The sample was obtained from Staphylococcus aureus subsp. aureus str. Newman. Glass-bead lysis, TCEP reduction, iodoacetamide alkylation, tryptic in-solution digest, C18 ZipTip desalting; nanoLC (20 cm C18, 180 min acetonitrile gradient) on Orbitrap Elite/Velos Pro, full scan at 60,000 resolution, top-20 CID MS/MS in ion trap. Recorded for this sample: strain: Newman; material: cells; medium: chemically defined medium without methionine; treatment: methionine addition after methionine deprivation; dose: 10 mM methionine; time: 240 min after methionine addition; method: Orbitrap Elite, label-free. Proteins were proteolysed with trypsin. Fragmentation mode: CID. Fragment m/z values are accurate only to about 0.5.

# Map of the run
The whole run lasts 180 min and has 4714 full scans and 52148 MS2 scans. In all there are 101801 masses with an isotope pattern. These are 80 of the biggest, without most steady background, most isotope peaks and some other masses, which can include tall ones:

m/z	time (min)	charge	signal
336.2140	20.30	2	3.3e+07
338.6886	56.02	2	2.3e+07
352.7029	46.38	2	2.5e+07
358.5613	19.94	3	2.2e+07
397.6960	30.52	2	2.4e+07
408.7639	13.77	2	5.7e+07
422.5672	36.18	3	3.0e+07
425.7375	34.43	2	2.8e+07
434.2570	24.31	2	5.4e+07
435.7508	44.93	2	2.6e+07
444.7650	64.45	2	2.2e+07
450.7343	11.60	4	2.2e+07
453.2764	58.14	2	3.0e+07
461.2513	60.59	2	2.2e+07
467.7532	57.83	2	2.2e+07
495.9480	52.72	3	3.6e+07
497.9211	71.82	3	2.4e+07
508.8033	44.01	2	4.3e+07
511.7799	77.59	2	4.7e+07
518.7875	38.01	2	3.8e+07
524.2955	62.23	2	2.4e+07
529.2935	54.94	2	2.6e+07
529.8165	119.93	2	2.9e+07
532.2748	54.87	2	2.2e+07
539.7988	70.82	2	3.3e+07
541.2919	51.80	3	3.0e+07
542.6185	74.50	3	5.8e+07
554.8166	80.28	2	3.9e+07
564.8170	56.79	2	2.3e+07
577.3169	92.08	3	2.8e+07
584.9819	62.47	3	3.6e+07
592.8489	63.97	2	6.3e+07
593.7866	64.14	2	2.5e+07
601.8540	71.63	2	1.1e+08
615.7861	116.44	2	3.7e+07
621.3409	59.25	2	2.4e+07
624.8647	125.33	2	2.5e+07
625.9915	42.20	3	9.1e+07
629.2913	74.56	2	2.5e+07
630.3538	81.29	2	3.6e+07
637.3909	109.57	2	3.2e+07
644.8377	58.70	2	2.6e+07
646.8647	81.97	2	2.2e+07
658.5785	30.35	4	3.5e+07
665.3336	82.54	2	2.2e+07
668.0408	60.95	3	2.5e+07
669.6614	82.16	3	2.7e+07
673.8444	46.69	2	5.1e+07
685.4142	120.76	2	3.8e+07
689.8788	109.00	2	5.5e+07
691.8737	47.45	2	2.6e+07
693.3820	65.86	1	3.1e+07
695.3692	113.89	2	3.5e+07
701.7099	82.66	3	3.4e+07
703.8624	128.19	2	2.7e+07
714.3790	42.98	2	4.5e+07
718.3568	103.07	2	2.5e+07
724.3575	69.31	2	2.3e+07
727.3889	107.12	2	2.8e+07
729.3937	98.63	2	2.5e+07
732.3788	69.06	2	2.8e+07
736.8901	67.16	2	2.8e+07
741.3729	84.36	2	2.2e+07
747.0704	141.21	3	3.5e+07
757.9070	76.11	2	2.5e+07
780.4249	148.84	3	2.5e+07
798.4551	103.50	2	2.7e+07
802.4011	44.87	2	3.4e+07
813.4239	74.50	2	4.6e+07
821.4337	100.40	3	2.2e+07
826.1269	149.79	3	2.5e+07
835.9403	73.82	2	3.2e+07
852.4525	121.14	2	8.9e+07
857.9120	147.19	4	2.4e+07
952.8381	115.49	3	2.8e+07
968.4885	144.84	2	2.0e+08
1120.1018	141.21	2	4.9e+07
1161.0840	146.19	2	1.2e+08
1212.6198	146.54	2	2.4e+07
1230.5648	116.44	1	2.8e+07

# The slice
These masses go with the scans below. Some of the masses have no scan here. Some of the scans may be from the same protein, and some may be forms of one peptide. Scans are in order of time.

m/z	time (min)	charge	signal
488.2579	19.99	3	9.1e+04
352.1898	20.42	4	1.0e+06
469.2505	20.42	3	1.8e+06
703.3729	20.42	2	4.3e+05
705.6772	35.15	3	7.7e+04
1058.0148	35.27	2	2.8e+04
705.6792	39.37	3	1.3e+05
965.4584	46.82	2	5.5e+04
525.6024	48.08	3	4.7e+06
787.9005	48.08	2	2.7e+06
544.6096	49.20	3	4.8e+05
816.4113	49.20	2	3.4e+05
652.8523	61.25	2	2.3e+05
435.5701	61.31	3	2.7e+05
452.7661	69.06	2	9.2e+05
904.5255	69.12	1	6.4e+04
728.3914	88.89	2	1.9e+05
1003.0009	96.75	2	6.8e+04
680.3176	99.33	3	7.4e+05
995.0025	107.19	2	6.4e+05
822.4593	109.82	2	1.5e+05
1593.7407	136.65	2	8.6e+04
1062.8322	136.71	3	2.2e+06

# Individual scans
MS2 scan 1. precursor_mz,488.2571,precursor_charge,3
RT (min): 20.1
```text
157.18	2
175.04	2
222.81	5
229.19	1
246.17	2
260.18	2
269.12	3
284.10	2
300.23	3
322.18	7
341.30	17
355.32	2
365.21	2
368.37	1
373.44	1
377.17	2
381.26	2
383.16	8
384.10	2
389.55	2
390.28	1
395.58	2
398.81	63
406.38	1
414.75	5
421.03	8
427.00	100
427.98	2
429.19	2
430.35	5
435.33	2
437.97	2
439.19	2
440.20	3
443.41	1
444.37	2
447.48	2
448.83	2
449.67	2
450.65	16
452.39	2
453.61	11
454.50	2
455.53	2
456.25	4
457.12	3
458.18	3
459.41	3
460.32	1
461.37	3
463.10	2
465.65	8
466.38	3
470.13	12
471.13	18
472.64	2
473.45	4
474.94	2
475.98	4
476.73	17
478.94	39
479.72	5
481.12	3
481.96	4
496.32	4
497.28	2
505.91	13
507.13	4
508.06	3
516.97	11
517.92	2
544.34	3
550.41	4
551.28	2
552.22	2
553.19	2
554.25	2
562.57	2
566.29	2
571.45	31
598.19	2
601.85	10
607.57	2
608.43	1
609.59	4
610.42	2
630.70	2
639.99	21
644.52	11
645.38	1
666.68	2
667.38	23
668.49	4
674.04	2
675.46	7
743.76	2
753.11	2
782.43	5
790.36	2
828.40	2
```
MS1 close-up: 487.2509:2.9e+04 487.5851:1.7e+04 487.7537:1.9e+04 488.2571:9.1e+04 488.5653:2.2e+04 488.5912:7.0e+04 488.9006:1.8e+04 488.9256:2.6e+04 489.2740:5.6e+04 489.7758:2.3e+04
Peak annotations: none made
Ranking: not identified

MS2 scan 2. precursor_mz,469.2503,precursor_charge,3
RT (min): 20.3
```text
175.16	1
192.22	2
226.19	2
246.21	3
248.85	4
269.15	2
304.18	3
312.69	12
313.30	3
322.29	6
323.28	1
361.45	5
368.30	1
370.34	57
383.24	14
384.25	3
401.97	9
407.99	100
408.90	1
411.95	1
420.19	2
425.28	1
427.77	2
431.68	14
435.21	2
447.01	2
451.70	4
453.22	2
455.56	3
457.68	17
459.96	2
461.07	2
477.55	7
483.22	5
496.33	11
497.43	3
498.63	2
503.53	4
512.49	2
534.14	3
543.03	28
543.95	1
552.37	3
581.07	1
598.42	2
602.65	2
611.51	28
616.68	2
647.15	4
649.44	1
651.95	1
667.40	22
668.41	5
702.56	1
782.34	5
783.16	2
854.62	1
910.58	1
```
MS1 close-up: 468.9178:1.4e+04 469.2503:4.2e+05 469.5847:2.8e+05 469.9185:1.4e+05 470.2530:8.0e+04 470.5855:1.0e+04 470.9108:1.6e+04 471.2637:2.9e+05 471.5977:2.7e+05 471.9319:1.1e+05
Peak annotations:
246.21 y2
248.85 y4^2
312.69 y5^2 or y8-H2O^3
322.29 b3
370.34 y6^2
383.24 y3
384.25 y3 13C
401.97 y10-H2O^3
407.99 y10^3
427.77 y7^2
431.68 y11^3
453.22 b4
496.33 y4
497.43 y4 13C
512.49 b9^2
543.03 y9^2
552.37 b5
611.51 y10^2
667.40 b6
668.41 b6 13C
782.34 b7
783.16 b7 13C
Ranking:
1. LAHMVDDKLHAR [secure]

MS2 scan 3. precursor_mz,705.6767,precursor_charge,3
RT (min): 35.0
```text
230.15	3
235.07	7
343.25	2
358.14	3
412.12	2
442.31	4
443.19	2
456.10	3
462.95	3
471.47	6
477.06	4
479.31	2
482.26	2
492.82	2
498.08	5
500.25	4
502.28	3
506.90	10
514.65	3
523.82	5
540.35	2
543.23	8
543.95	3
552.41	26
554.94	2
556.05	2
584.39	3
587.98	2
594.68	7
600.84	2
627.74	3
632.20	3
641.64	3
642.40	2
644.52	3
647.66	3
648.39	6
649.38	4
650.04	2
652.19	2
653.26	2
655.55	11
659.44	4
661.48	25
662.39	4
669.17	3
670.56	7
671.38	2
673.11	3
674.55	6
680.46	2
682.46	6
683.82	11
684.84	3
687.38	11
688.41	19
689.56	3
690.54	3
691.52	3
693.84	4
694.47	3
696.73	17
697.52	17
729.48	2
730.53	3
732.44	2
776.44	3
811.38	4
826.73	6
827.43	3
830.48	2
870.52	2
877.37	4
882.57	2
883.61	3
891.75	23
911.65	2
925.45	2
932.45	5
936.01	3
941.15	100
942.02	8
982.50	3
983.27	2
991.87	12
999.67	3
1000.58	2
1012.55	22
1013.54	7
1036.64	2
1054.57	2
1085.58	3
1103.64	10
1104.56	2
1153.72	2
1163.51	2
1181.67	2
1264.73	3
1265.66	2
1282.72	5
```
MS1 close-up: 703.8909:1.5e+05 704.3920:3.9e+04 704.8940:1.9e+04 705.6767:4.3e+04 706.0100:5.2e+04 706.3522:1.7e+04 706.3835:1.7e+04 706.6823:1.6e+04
Peak annotations:
235.07 y2
343.25 b3
506.90 b9^2
552.41 y9^2
584.39 b5
648.39 y5
655.55 b17-H2O^3
661.48 b12-H2O^2 or b17^3
776.44 y6
830.48 y14^2
891.75 b15^2
941.15 b16^2
991.87 b17^2
1012.55 b9
1013.54 b9 13C
1103.64 y9
1104.56 y9 13C
Ranking:
1. KVDLQQNDAPETQK(+57.02)EVTD [uncertain]
2. KVDLQQNDAPETQKE(+57.02)VTD [outside chance]

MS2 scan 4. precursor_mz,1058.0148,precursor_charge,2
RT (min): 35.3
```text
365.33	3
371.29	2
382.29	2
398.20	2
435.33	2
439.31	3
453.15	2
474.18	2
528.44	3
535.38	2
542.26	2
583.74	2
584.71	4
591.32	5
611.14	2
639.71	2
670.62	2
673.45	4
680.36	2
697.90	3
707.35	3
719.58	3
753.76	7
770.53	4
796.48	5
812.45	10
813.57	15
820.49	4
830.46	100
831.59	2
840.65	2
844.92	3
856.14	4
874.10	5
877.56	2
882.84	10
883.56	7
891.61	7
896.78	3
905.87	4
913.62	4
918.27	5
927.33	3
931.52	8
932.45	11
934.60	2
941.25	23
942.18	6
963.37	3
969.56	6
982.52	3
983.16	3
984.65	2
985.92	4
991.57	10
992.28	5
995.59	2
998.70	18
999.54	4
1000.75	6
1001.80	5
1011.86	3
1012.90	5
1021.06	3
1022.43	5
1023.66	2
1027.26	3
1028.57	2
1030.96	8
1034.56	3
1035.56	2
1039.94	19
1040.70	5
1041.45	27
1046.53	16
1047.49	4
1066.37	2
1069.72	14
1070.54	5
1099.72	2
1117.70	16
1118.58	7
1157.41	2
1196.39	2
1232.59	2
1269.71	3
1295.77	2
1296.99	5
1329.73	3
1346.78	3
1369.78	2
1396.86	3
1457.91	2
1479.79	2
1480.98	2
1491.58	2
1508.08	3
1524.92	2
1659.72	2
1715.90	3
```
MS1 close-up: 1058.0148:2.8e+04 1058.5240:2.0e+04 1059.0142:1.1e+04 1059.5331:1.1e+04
Peak annotations: none made
Ranking: no confident match

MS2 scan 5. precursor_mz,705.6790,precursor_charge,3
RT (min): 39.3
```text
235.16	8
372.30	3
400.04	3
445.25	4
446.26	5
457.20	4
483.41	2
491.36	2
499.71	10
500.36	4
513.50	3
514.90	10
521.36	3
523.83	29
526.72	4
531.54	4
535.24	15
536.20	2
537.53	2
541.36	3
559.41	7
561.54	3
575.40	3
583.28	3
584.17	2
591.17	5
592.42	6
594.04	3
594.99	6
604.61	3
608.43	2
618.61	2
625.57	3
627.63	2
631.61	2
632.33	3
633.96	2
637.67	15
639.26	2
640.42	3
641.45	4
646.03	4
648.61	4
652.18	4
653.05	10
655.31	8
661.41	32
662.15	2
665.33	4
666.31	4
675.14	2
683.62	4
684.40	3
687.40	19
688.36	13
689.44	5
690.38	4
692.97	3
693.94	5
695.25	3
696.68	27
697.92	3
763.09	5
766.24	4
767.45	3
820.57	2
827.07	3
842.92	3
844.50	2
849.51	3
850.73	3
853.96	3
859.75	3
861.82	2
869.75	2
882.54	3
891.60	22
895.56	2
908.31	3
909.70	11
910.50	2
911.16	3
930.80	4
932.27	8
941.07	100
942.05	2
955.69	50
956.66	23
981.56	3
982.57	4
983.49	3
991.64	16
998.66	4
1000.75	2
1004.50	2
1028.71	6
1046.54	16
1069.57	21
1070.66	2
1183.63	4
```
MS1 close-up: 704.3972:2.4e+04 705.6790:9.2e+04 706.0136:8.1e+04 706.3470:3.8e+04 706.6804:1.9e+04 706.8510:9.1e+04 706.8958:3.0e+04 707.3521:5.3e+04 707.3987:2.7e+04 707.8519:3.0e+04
Peak annotations:
235.16 y2
372.30 a3
499.71 b8^2
514.90 y9-H2O^2
523.83 y9^2
535.24 b9^2
641.45 b5
661.41 b17^3
820.57 y7
891.60 b15^2
941.07 b16^2
991.64 b17^2
998.66 b8
1046.54 y9
1069.57 b9
1070.66 b9 13C
Ranking:
1. (+57.02)-KVDLQQNDAPETQKEVTD [uncertain]
2. K(+57.02)VDLQQNDAPETQKEVTD [outside chance]
3. KVD(+57.02)LQQNDAPETQKEVTD [outside chance]
4. KVDLQQND(+57.02)APETQKEVTD [outside chance]

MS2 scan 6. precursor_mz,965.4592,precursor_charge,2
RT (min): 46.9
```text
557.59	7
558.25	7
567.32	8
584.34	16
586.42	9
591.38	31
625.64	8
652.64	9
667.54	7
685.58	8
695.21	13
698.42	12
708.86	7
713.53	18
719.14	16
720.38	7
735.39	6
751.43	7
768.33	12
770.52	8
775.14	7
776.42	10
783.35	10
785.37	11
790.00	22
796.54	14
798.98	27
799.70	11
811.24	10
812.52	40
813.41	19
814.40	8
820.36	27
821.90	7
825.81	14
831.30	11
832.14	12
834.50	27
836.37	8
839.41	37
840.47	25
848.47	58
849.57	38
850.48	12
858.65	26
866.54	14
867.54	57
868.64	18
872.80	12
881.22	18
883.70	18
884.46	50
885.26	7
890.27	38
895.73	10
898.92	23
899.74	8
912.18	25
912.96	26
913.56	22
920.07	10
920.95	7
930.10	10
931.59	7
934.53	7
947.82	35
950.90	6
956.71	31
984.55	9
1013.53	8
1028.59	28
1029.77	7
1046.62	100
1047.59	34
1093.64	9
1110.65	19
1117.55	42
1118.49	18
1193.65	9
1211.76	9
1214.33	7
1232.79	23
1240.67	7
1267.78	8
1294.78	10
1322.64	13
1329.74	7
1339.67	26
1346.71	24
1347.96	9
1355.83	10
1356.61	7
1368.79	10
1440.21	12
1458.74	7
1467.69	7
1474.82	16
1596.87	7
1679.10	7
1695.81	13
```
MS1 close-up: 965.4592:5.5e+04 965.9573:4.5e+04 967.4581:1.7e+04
Peak annotations:
567.32 b5-NH3
584.34 b5
591.38 y5
698.42 b6
785.37 a7
813.41 b7
814.40 b7 13C
820.36 y7
848.47 b15^2
858.65 y15^2
866.54 b8-H2O
884.46 b8
885.26 b8 13C
931.59 y8-H2O
956.71 parent-H2O^2
1028.59 y9-H2O
1029.77 y9-H2O 13C
1046.62 y9
1047.59 y9 13C
1093.64 b10-NH3
1110.65 b10
1117.55 y10
1118.49 y10 13C
1193.65 b11-H2O
1211.76 b11
1322.64 b12-NH3
1329.74 y12-NH3
1339.67 b12
1346.71 y12
1467.69 b13
1474.82 y13
1596.87 b14
1695.81 b15
Ranking:
1. VDLQQNDAPETQKEVTD [secure]

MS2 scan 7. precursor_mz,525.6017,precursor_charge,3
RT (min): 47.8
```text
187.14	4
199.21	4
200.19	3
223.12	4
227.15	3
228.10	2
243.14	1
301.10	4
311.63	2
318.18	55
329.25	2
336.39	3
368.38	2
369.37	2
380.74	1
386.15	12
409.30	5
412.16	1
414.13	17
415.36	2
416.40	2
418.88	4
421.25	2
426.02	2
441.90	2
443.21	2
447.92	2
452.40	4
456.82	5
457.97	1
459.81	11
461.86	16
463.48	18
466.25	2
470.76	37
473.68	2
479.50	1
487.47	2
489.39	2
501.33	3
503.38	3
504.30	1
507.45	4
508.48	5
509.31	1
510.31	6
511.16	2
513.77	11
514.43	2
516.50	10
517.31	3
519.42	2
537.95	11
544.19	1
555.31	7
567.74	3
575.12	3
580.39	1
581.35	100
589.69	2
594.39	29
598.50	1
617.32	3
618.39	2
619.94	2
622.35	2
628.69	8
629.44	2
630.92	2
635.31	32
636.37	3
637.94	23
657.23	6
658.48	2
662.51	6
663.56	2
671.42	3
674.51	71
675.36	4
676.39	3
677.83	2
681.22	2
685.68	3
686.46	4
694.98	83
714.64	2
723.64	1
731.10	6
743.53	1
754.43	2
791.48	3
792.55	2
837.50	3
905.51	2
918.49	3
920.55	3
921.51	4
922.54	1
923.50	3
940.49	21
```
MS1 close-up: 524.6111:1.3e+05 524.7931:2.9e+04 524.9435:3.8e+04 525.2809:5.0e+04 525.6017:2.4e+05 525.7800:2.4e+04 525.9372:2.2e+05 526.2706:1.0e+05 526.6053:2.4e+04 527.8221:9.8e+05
Peak annotations:
187.14 b2
301.10 b3
318.18 y5^2
386.15 a4
409.30 y3
414.13 b4
459.81 y8^2
461.86 b9-H2O^2
463.48 y12^3
470.76 b9^2
537.95 y9^2
581.35 y10^2
635.31 y5
636.37 y5 13C
637.94 y11^2
657.23 b6
694.98 y12^2
918.49 y8
940.49 b9
Ranking:
1. GENISRPSVPESFR [secure]

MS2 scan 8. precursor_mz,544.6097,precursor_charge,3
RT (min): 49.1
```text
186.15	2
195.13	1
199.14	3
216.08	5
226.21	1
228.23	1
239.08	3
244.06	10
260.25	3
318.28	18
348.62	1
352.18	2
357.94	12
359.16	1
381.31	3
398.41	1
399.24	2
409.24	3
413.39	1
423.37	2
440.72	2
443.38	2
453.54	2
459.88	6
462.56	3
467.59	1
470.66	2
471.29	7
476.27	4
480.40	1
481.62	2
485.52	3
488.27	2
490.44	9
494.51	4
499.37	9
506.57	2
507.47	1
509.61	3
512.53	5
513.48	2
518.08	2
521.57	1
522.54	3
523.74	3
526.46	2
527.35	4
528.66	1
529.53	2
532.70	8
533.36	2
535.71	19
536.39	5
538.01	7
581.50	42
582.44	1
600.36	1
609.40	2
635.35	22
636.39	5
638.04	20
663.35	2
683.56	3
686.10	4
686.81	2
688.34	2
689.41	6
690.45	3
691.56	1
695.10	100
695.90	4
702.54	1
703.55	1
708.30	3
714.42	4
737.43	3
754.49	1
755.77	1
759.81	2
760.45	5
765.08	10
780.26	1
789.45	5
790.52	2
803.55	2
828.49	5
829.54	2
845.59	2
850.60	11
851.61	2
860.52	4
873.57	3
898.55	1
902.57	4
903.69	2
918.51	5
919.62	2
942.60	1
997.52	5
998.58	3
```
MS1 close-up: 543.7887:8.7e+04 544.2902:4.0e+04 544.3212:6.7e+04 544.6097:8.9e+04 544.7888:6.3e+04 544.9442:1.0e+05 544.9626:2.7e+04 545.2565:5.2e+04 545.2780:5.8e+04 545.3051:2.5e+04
Compared with scan 7, the neutral mass is about 57.02 Da heavier. Recurring here: scan 7's y3, y5, y5^2, y8, y8^2, y10^2, y11^2 and y12^2. Shifted by that mass, divided by the ion's charge: scan 7's b2 to 244.06, b4 to 471.29, b6 to 714.42, b9 to 997.52, b9^2 to 499.37.
Peak annotations:
216.08 a2
244.06 b2
318.28 y5^2
357.94 b6^2 or b3
409.24 y3
459.88 y8^2
471.29 b4
490.44 b9-H2O^2
499.37 b9^2
581.50 y10^2
635.35 y5
636.39 y5 13C
638.04 y11^2
695.10 y12^2
714.42 b6
918.51 y8
919.62 y8 13C
997.52 b9
998.58 b9 13C
Ranking:
1. (+57.02)-GENISRPSVPESFR [favoured]
2. GE(+57.02)NISRPSVPESFR [outside chance]

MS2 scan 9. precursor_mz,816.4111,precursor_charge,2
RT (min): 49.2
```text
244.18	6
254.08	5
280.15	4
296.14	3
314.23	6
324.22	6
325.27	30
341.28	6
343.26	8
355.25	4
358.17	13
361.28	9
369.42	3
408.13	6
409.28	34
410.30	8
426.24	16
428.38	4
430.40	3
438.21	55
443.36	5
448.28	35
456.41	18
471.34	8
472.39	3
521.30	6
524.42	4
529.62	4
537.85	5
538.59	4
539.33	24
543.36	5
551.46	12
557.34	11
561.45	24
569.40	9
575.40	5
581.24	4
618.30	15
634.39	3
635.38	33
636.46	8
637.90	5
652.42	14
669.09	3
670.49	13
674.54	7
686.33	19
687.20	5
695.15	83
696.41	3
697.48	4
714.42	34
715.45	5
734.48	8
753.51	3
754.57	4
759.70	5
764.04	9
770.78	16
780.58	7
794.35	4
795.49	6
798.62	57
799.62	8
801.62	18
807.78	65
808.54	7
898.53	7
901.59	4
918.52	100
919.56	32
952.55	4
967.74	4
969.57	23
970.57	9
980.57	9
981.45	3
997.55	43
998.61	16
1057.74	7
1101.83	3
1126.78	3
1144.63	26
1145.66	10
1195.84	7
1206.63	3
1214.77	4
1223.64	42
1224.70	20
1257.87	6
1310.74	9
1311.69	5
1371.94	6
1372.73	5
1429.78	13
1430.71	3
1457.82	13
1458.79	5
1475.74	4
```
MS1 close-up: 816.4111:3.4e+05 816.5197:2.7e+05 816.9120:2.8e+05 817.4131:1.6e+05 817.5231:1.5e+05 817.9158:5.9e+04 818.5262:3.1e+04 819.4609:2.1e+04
Compared with scan 7, the neutral mass is about 57.02 Da heavier. Recurring here: scan 7's y3, y5, y8, y9^2, y11^2 and y12^2. Moved by the same mass: scan 7's b2 to 244.18, b3 to 358.17, b4 to 471.34, b6 to 714.42, b9 to 997.55.
Peak annotations:
244.18 b2
341.28 b3-NH3
358.17 b3
409.28 y3
410.30 y3 13C
443.36 a4
471.34 b4
472.39 b4 13C
521.30 y4-NH3
537.85 y9^2
618.30 y5-NH3
635.38 y5
636.46 y5 13C
637.90 y11^2
686.33 a6
695.15 y12^2
696.41 b6-H2O
697.48 b6-NH3
714.42 b6
715.45 b6 13C
734.48 y6
794.35 b7-NH3
807.78 parent-H2O^2
898.53 b8
918.52 y8
919.56 y8 13C
969.57 a9
980.57 b9-NH3
981.45 b9-NH3 13C
997.55 b9
998.61 b9 13C
1144.63 y10-NH3
1145.66 y10-NH3 13C
1206.63 b11-NH3
1223.64 b11
1224.70 b11 13C
1310.74 b12
1311.69 b12 13C
1429.78 a13
1457.82 b13
1458.79 b13 13C
Ranking:
1. (+57.02)-GENISRPSVPESFR [favoured]
2. GE(+57.02)NISRPSVPESFR [outside chance]

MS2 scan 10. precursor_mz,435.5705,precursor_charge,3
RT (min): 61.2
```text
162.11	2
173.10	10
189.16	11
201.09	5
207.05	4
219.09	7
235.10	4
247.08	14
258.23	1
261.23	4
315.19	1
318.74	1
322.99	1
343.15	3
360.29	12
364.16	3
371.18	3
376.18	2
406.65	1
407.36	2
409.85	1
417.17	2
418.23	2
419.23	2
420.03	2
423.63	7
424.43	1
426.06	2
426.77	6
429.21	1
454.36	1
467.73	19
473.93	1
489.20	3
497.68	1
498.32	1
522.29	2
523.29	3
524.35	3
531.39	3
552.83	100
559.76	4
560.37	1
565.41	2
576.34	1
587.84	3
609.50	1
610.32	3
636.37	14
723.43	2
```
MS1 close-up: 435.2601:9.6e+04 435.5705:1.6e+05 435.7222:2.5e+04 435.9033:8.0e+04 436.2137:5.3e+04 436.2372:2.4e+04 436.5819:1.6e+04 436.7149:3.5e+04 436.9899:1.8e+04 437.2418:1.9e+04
Peak annotations:
173.10 a2
201.09 b2
371.18 b4
467.73 y7^2
524.35 y8^2
552.83 y9^2
Ranking:
1. SLGIPYVREDR [secure]

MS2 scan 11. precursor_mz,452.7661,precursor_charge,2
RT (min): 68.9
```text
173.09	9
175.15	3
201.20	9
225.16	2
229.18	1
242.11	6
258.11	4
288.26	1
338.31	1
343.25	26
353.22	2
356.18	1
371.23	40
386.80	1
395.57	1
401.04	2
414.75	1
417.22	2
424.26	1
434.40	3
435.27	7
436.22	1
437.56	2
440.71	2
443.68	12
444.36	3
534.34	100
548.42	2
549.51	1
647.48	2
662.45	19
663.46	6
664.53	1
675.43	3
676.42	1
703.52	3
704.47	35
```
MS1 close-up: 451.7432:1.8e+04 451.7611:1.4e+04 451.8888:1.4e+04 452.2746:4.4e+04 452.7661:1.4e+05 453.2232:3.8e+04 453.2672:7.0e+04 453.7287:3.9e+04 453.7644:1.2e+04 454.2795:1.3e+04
Peak annotations:
173.09 a2
175.15 y1
201.20 b2
258.11 b3
343.25 a4
353.22 b4-H2O
371.23 b4
443.68 parent-H2O^2
534.34 y4
704.47 y6
Ranking:
1. SLGIPYVR [secure]

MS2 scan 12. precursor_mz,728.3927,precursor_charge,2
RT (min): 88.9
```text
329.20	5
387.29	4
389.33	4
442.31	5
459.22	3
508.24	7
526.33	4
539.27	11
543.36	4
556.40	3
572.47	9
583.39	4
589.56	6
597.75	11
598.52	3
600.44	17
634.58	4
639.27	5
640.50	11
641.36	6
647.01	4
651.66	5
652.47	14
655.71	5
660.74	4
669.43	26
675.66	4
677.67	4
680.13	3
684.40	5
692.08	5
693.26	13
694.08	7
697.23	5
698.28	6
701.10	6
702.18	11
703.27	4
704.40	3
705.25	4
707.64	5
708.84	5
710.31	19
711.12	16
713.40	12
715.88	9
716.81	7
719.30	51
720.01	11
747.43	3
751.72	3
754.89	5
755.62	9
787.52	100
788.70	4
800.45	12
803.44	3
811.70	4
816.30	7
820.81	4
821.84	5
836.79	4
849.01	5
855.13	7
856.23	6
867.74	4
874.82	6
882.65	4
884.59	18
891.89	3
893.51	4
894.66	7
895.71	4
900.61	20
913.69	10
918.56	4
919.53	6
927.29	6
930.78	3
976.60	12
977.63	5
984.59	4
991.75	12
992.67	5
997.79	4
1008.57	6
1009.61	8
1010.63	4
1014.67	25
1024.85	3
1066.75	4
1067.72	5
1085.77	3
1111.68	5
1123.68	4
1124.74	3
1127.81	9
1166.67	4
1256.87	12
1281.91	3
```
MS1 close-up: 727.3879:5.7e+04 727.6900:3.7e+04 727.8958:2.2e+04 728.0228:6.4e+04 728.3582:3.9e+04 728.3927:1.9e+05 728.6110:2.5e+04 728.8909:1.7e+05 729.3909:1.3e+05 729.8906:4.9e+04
Peak annotations:
329.20 b3
389.33 y3
442.31 b4
539.27 b5-NH3
556.40 b5
572.47 y5-NH3
589.56 y5
652.47 b6-NH3
669.43 b6
693.26 y12^2
719.30 parent-H2O^2
787.52 y7
788.70 y7 13C
882.65 y8-H2O
900.61 y8
1014.67 y9
1067.72 b10
1127.81 y10
1166.67 b11
1256.87 y11
Ranking:
1. AQELNLPTSLVDR [secure]

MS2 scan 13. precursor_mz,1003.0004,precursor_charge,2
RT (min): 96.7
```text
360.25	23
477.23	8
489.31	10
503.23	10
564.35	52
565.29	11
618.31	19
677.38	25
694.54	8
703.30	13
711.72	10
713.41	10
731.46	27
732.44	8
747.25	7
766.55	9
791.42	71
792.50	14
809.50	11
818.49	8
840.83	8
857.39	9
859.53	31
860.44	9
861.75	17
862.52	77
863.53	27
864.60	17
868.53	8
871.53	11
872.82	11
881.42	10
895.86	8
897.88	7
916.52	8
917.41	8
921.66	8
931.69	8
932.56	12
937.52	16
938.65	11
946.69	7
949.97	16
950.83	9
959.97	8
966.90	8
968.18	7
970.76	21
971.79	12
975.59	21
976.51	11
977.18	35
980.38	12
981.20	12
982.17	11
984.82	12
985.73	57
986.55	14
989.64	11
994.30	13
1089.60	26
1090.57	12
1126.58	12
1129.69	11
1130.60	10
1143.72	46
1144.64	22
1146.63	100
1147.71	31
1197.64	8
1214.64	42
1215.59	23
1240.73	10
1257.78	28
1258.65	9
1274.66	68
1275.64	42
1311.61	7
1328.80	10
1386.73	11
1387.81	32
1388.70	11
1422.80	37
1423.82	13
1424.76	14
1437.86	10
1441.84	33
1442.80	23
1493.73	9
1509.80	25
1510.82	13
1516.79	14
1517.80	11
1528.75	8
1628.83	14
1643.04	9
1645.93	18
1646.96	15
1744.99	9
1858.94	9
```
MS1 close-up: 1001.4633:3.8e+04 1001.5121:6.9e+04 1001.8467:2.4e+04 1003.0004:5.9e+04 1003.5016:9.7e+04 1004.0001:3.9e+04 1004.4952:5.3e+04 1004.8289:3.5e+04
Peak annotations:
360.25 b3
477.23 y4
489.31 b4
564.35 y5
565.29 y5 13C
618.31 b5
677.38 y6
694.54 y13^2
713.41 b6-H2O
731.46 b6
732.44 b6 13C
791.42 y7
792.50 y7 13C
859.53 b7
860.44 b7 13C
862.52 y8
863.53 y8 13C
916.52 b8
975.59 y9
976.51 y9 13C
994.30 parent-H2O^2
1089.60 y10
1090.57 y10 13C
1126.58 b10-NH3
1143.72 b10
1144.64 b10 13C
1146.63 y11
1147.71 y11 13C
1197.64 b11-NH3
1214.64 b11
1215.59 b11 13C
1274.66 y12
1275.64 y12 13C
1311.61 b12-NH3
1328.80 b12
1387.81 y13
1388.70 y13 13C
1424.76 b13-NH3
1441.84 b13
1442.80 b13 13C
1516.79 y14
1517.80 y14 13C
1528.75 b14
1628.83 y15-NH3
1645.93 y15
1646.96 y15 13C
1744.99 y16
1858.94 b17
Ranking:
1. M(+15.99)IVEEIQGNIANLSNSEK [secure]

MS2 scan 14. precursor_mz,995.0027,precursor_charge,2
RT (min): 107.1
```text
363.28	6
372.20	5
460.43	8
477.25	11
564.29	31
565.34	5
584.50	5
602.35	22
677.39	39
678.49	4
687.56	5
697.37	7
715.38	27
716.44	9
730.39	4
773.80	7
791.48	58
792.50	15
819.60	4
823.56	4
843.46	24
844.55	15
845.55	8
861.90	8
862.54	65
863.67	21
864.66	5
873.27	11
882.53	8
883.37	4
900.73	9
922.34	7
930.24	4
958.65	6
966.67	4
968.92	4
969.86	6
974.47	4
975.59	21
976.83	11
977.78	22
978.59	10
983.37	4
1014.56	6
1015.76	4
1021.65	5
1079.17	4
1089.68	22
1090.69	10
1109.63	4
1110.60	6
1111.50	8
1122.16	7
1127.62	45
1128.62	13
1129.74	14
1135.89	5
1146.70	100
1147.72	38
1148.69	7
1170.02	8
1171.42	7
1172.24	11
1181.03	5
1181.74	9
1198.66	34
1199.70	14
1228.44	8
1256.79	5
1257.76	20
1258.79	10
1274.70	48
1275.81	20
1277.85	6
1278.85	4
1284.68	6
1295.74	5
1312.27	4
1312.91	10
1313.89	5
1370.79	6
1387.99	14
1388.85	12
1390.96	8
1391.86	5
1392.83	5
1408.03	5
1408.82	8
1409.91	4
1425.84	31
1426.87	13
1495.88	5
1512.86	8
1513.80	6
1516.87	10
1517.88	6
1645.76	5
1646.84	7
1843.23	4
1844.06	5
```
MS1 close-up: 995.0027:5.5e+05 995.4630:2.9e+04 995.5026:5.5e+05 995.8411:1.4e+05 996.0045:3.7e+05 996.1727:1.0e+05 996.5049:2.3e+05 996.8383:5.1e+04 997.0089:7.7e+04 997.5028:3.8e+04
Compared with scan 13, the neutral mass is about 16.00 Da lighter. Recurring here: scan 13's y7, y8, y9, y10, y11, y12, y14 and y15. Shifted by that mass: scan 13's b5 to 602.35, b6 to 715.38, b7 to 843.46, b10 to 1127.62, b11 to 1198.66.
Peak annotations:
363.28 y3
477.25 y4
564.29 y5
565.34 y5 13C
602.35 b5
677.39 y6
678.49 y6 13C
687.56 a6
697.37 b6-H2O
715.38 b6
716.44 b6 13C
791.48 y7
792.50 y7 13C
823.56 y15^2
843.46 b7
844.55 b7 13C
862.54 y8
863.67 y8 13C
873.27 y16^2
882.53 b8-H2O
883.37 b8-H2O 13C
975.59 y9
1014.56 b9
1089.68 y10
1090.69 y10 13C
1109.63 b10-H2O
1110.60 b10-NH3
1127.62 b10
1146.70 y11
1147.72 y11 13C
1181.74 b11-NH3
1198.66 b11
1199.70 b11 13C
1257.76 y12-NH3
1258.79 y12-NH3 13C
1274.70 y12
1275.81 y12 13C
1284.68 a12
1295.74 b12-NH3
1370.79 y13-NH3
1408.82 b13-NH3
1409.91 b13-NH3 13C
1425.84 b13
1426.87 b13 13C
1495.88 b14-NH3
1512.86 b14
1513.80 b14 13C
1516.87 y14
1517.88 y14 13C
1645.76 y15
Ranking:
1. MIVEEIQGNIANLSNSEK [secure]

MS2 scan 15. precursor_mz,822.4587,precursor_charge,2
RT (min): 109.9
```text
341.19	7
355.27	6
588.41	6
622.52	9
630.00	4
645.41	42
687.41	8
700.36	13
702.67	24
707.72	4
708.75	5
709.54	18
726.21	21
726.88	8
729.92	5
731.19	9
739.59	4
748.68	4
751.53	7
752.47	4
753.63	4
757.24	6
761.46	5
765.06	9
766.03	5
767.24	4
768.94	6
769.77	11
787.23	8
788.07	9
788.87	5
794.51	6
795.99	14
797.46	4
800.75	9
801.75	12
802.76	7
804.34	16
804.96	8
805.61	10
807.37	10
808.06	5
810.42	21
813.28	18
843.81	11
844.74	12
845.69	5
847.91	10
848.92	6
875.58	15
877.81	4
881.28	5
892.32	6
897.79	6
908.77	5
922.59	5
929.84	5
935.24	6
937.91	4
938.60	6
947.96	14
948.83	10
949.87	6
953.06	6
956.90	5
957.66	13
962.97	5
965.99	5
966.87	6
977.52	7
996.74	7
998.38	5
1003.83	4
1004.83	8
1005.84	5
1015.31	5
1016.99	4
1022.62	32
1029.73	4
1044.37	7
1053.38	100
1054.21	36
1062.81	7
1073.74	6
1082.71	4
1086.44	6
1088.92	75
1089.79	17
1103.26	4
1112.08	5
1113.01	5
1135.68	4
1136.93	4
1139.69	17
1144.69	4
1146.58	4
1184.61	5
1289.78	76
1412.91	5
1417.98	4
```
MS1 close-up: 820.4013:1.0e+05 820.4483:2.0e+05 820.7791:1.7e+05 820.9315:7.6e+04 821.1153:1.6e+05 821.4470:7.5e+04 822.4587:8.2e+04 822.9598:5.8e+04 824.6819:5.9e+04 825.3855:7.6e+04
Peak annotations:
355.27 b3
588.41 y5
622.52 b6
645.41 y12^2
687.41 y6
709.54 y13^2
751.53 b7-H2O
875.58 y8
957.66 b9
1022.62 y9
1135.68 y10
1289.78 y12
1412.91 b13
Ranking:
1. ILQPGLFSTVQDLGR [secure]

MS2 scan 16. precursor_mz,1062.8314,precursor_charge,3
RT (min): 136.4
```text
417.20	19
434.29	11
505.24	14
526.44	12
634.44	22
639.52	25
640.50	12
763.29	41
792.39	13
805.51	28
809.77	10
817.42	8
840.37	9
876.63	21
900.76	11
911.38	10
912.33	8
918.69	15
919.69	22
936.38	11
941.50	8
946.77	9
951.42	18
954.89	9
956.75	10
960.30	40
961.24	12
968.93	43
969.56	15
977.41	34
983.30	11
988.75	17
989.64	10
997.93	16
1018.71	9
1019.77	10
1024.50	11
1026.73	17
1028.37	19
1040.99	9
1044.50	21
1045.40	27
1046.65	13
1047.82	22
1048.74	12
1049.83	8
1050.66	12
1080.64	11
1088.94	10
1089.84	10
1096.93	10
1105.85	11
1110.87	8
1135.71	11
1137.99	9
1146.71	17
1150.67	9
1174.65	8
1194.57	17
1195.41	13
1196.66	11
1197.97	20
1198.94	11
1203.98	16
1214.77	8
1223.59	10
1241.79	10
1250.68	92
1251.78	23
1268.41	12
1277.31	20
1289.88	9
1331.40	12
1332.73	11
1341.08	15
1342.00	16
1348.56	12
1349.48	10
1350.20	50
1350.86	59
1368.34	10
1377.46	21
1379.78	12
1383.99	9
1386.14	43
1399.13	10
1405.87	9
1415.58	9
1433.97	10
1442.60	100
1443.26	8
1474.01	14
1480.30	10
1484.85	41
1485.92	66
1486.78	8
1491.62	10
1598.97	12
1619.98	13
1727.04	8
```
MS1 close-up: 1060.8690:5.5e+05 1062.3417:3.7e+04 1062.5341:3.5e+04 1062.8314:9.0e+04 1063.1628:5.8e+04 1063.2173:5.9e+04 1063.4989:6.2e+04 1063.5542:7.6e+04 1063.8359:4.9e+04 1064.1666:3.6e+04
Peak annotations:
434.29 y4
505.24 y5
634.44 y6 or b6
763.29 y7
792.39 b8
876.63 y8
919.69 b18^2
968.93 y18^2 or b19^2
977.41 y9
988.75 b10
989.64 b10 13C
1026.73 y19^2
1105.85 b21^2
1135.71 b11
1241.79 y23^2
1250.68 y11 or b12
1277.31 y24^2 or b24^2
1332.73 y12-NH3 or b25-H2O^2
1342.00 b25^2
1377.46 b26^2
1386.14 y26-H2O^2
1405.87 b27^2
1480.30 y28^2
Ranking:
1. NLGIHVASPVFDGANDDDVWSTIEEAGMAR [secure]

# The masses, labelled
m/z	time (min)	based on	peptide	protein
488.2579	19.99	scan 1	no label	-
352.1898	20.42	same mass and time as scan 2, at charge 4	LAHMVDDKLHAR	rpoB
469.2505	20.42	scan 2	LAHMVDDKLHAR	rpoB
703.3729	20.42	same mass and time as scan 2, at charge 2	LAHMVDDKLHAR	rpoB
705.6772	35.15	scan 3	KVDLQQNDAPETQK(+57.02)EVTD (uncertain)	rpoB, if the peptide is right
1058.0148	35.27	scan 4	no label	-
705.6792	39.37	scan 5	(+57.02)-KVDLQQNDAPETQKEVTD (only a guess)	rpoB, if the peptide is right
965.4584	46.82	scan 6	VDLQQNDAPETQKEVTD	rpoB
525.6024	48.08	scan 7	GENISRPSVPESFR	rpoB
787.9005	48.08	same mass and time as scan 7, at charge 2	GENISRPSVPESFR	rpoB
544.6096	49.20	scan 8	(+57.02)-GENISRPSVPESFR (site uncertain)	rpoB
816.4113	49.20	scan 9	(+57.02)-GENISRPSVPESFR (site uncertain)	rpoB
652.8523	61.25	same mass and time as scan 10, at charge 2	SLGIPYVREDR	ureE
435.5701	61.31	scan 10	SLGIPYVREDR	ureE
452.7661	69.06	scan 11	SLGIPYVR	ureE
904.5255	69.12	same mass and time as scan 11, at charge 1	SLGIPYVR	ureE
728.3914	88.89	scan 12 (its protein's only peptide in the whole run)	AQELNLPTSLVDR	Uncharacterized protein (A0A0H3KAM5) (rests on one peptide)
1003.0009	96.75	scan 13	M(+15.99)IVEEIQGNIANLSNSEK	ureE
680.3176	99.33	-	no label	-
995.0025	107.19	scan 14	MIVEEIQGNIANLSNSEK	ureE
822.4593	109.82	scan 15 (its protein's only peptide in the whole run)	ILQPGLFSTVQDLGR	Urea amidolyase-related protein (A0A0H3KGT1) (rests on one peptide)
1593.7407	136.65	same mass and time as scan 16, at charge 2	NLGIHVASPVFDGANDDDVWSTIEEAGMAR	rpoB
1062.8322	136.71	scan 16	NLGIHVASPVFDGANDDDVWSTIEEAGMAR	rpoB

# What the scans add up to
- Scans 2, 6, 7, 8, 9 and 16: 4 peptides of DNA-directed RNA polymerase subunit beta (rpoB, A6QEJ4). These scans cover residues 982-1011, 1040-1051, 1116-1129 and 1167-1183 of its 1183 residues. Scans 3 and 5 may belong here too.
- Scans 10, 11, 13 and 14: 3 peptides of Urease accessory protein UreE (ureE, A6QJD1). These scans cover residues 1-18 and 126-136 of its 150 residues.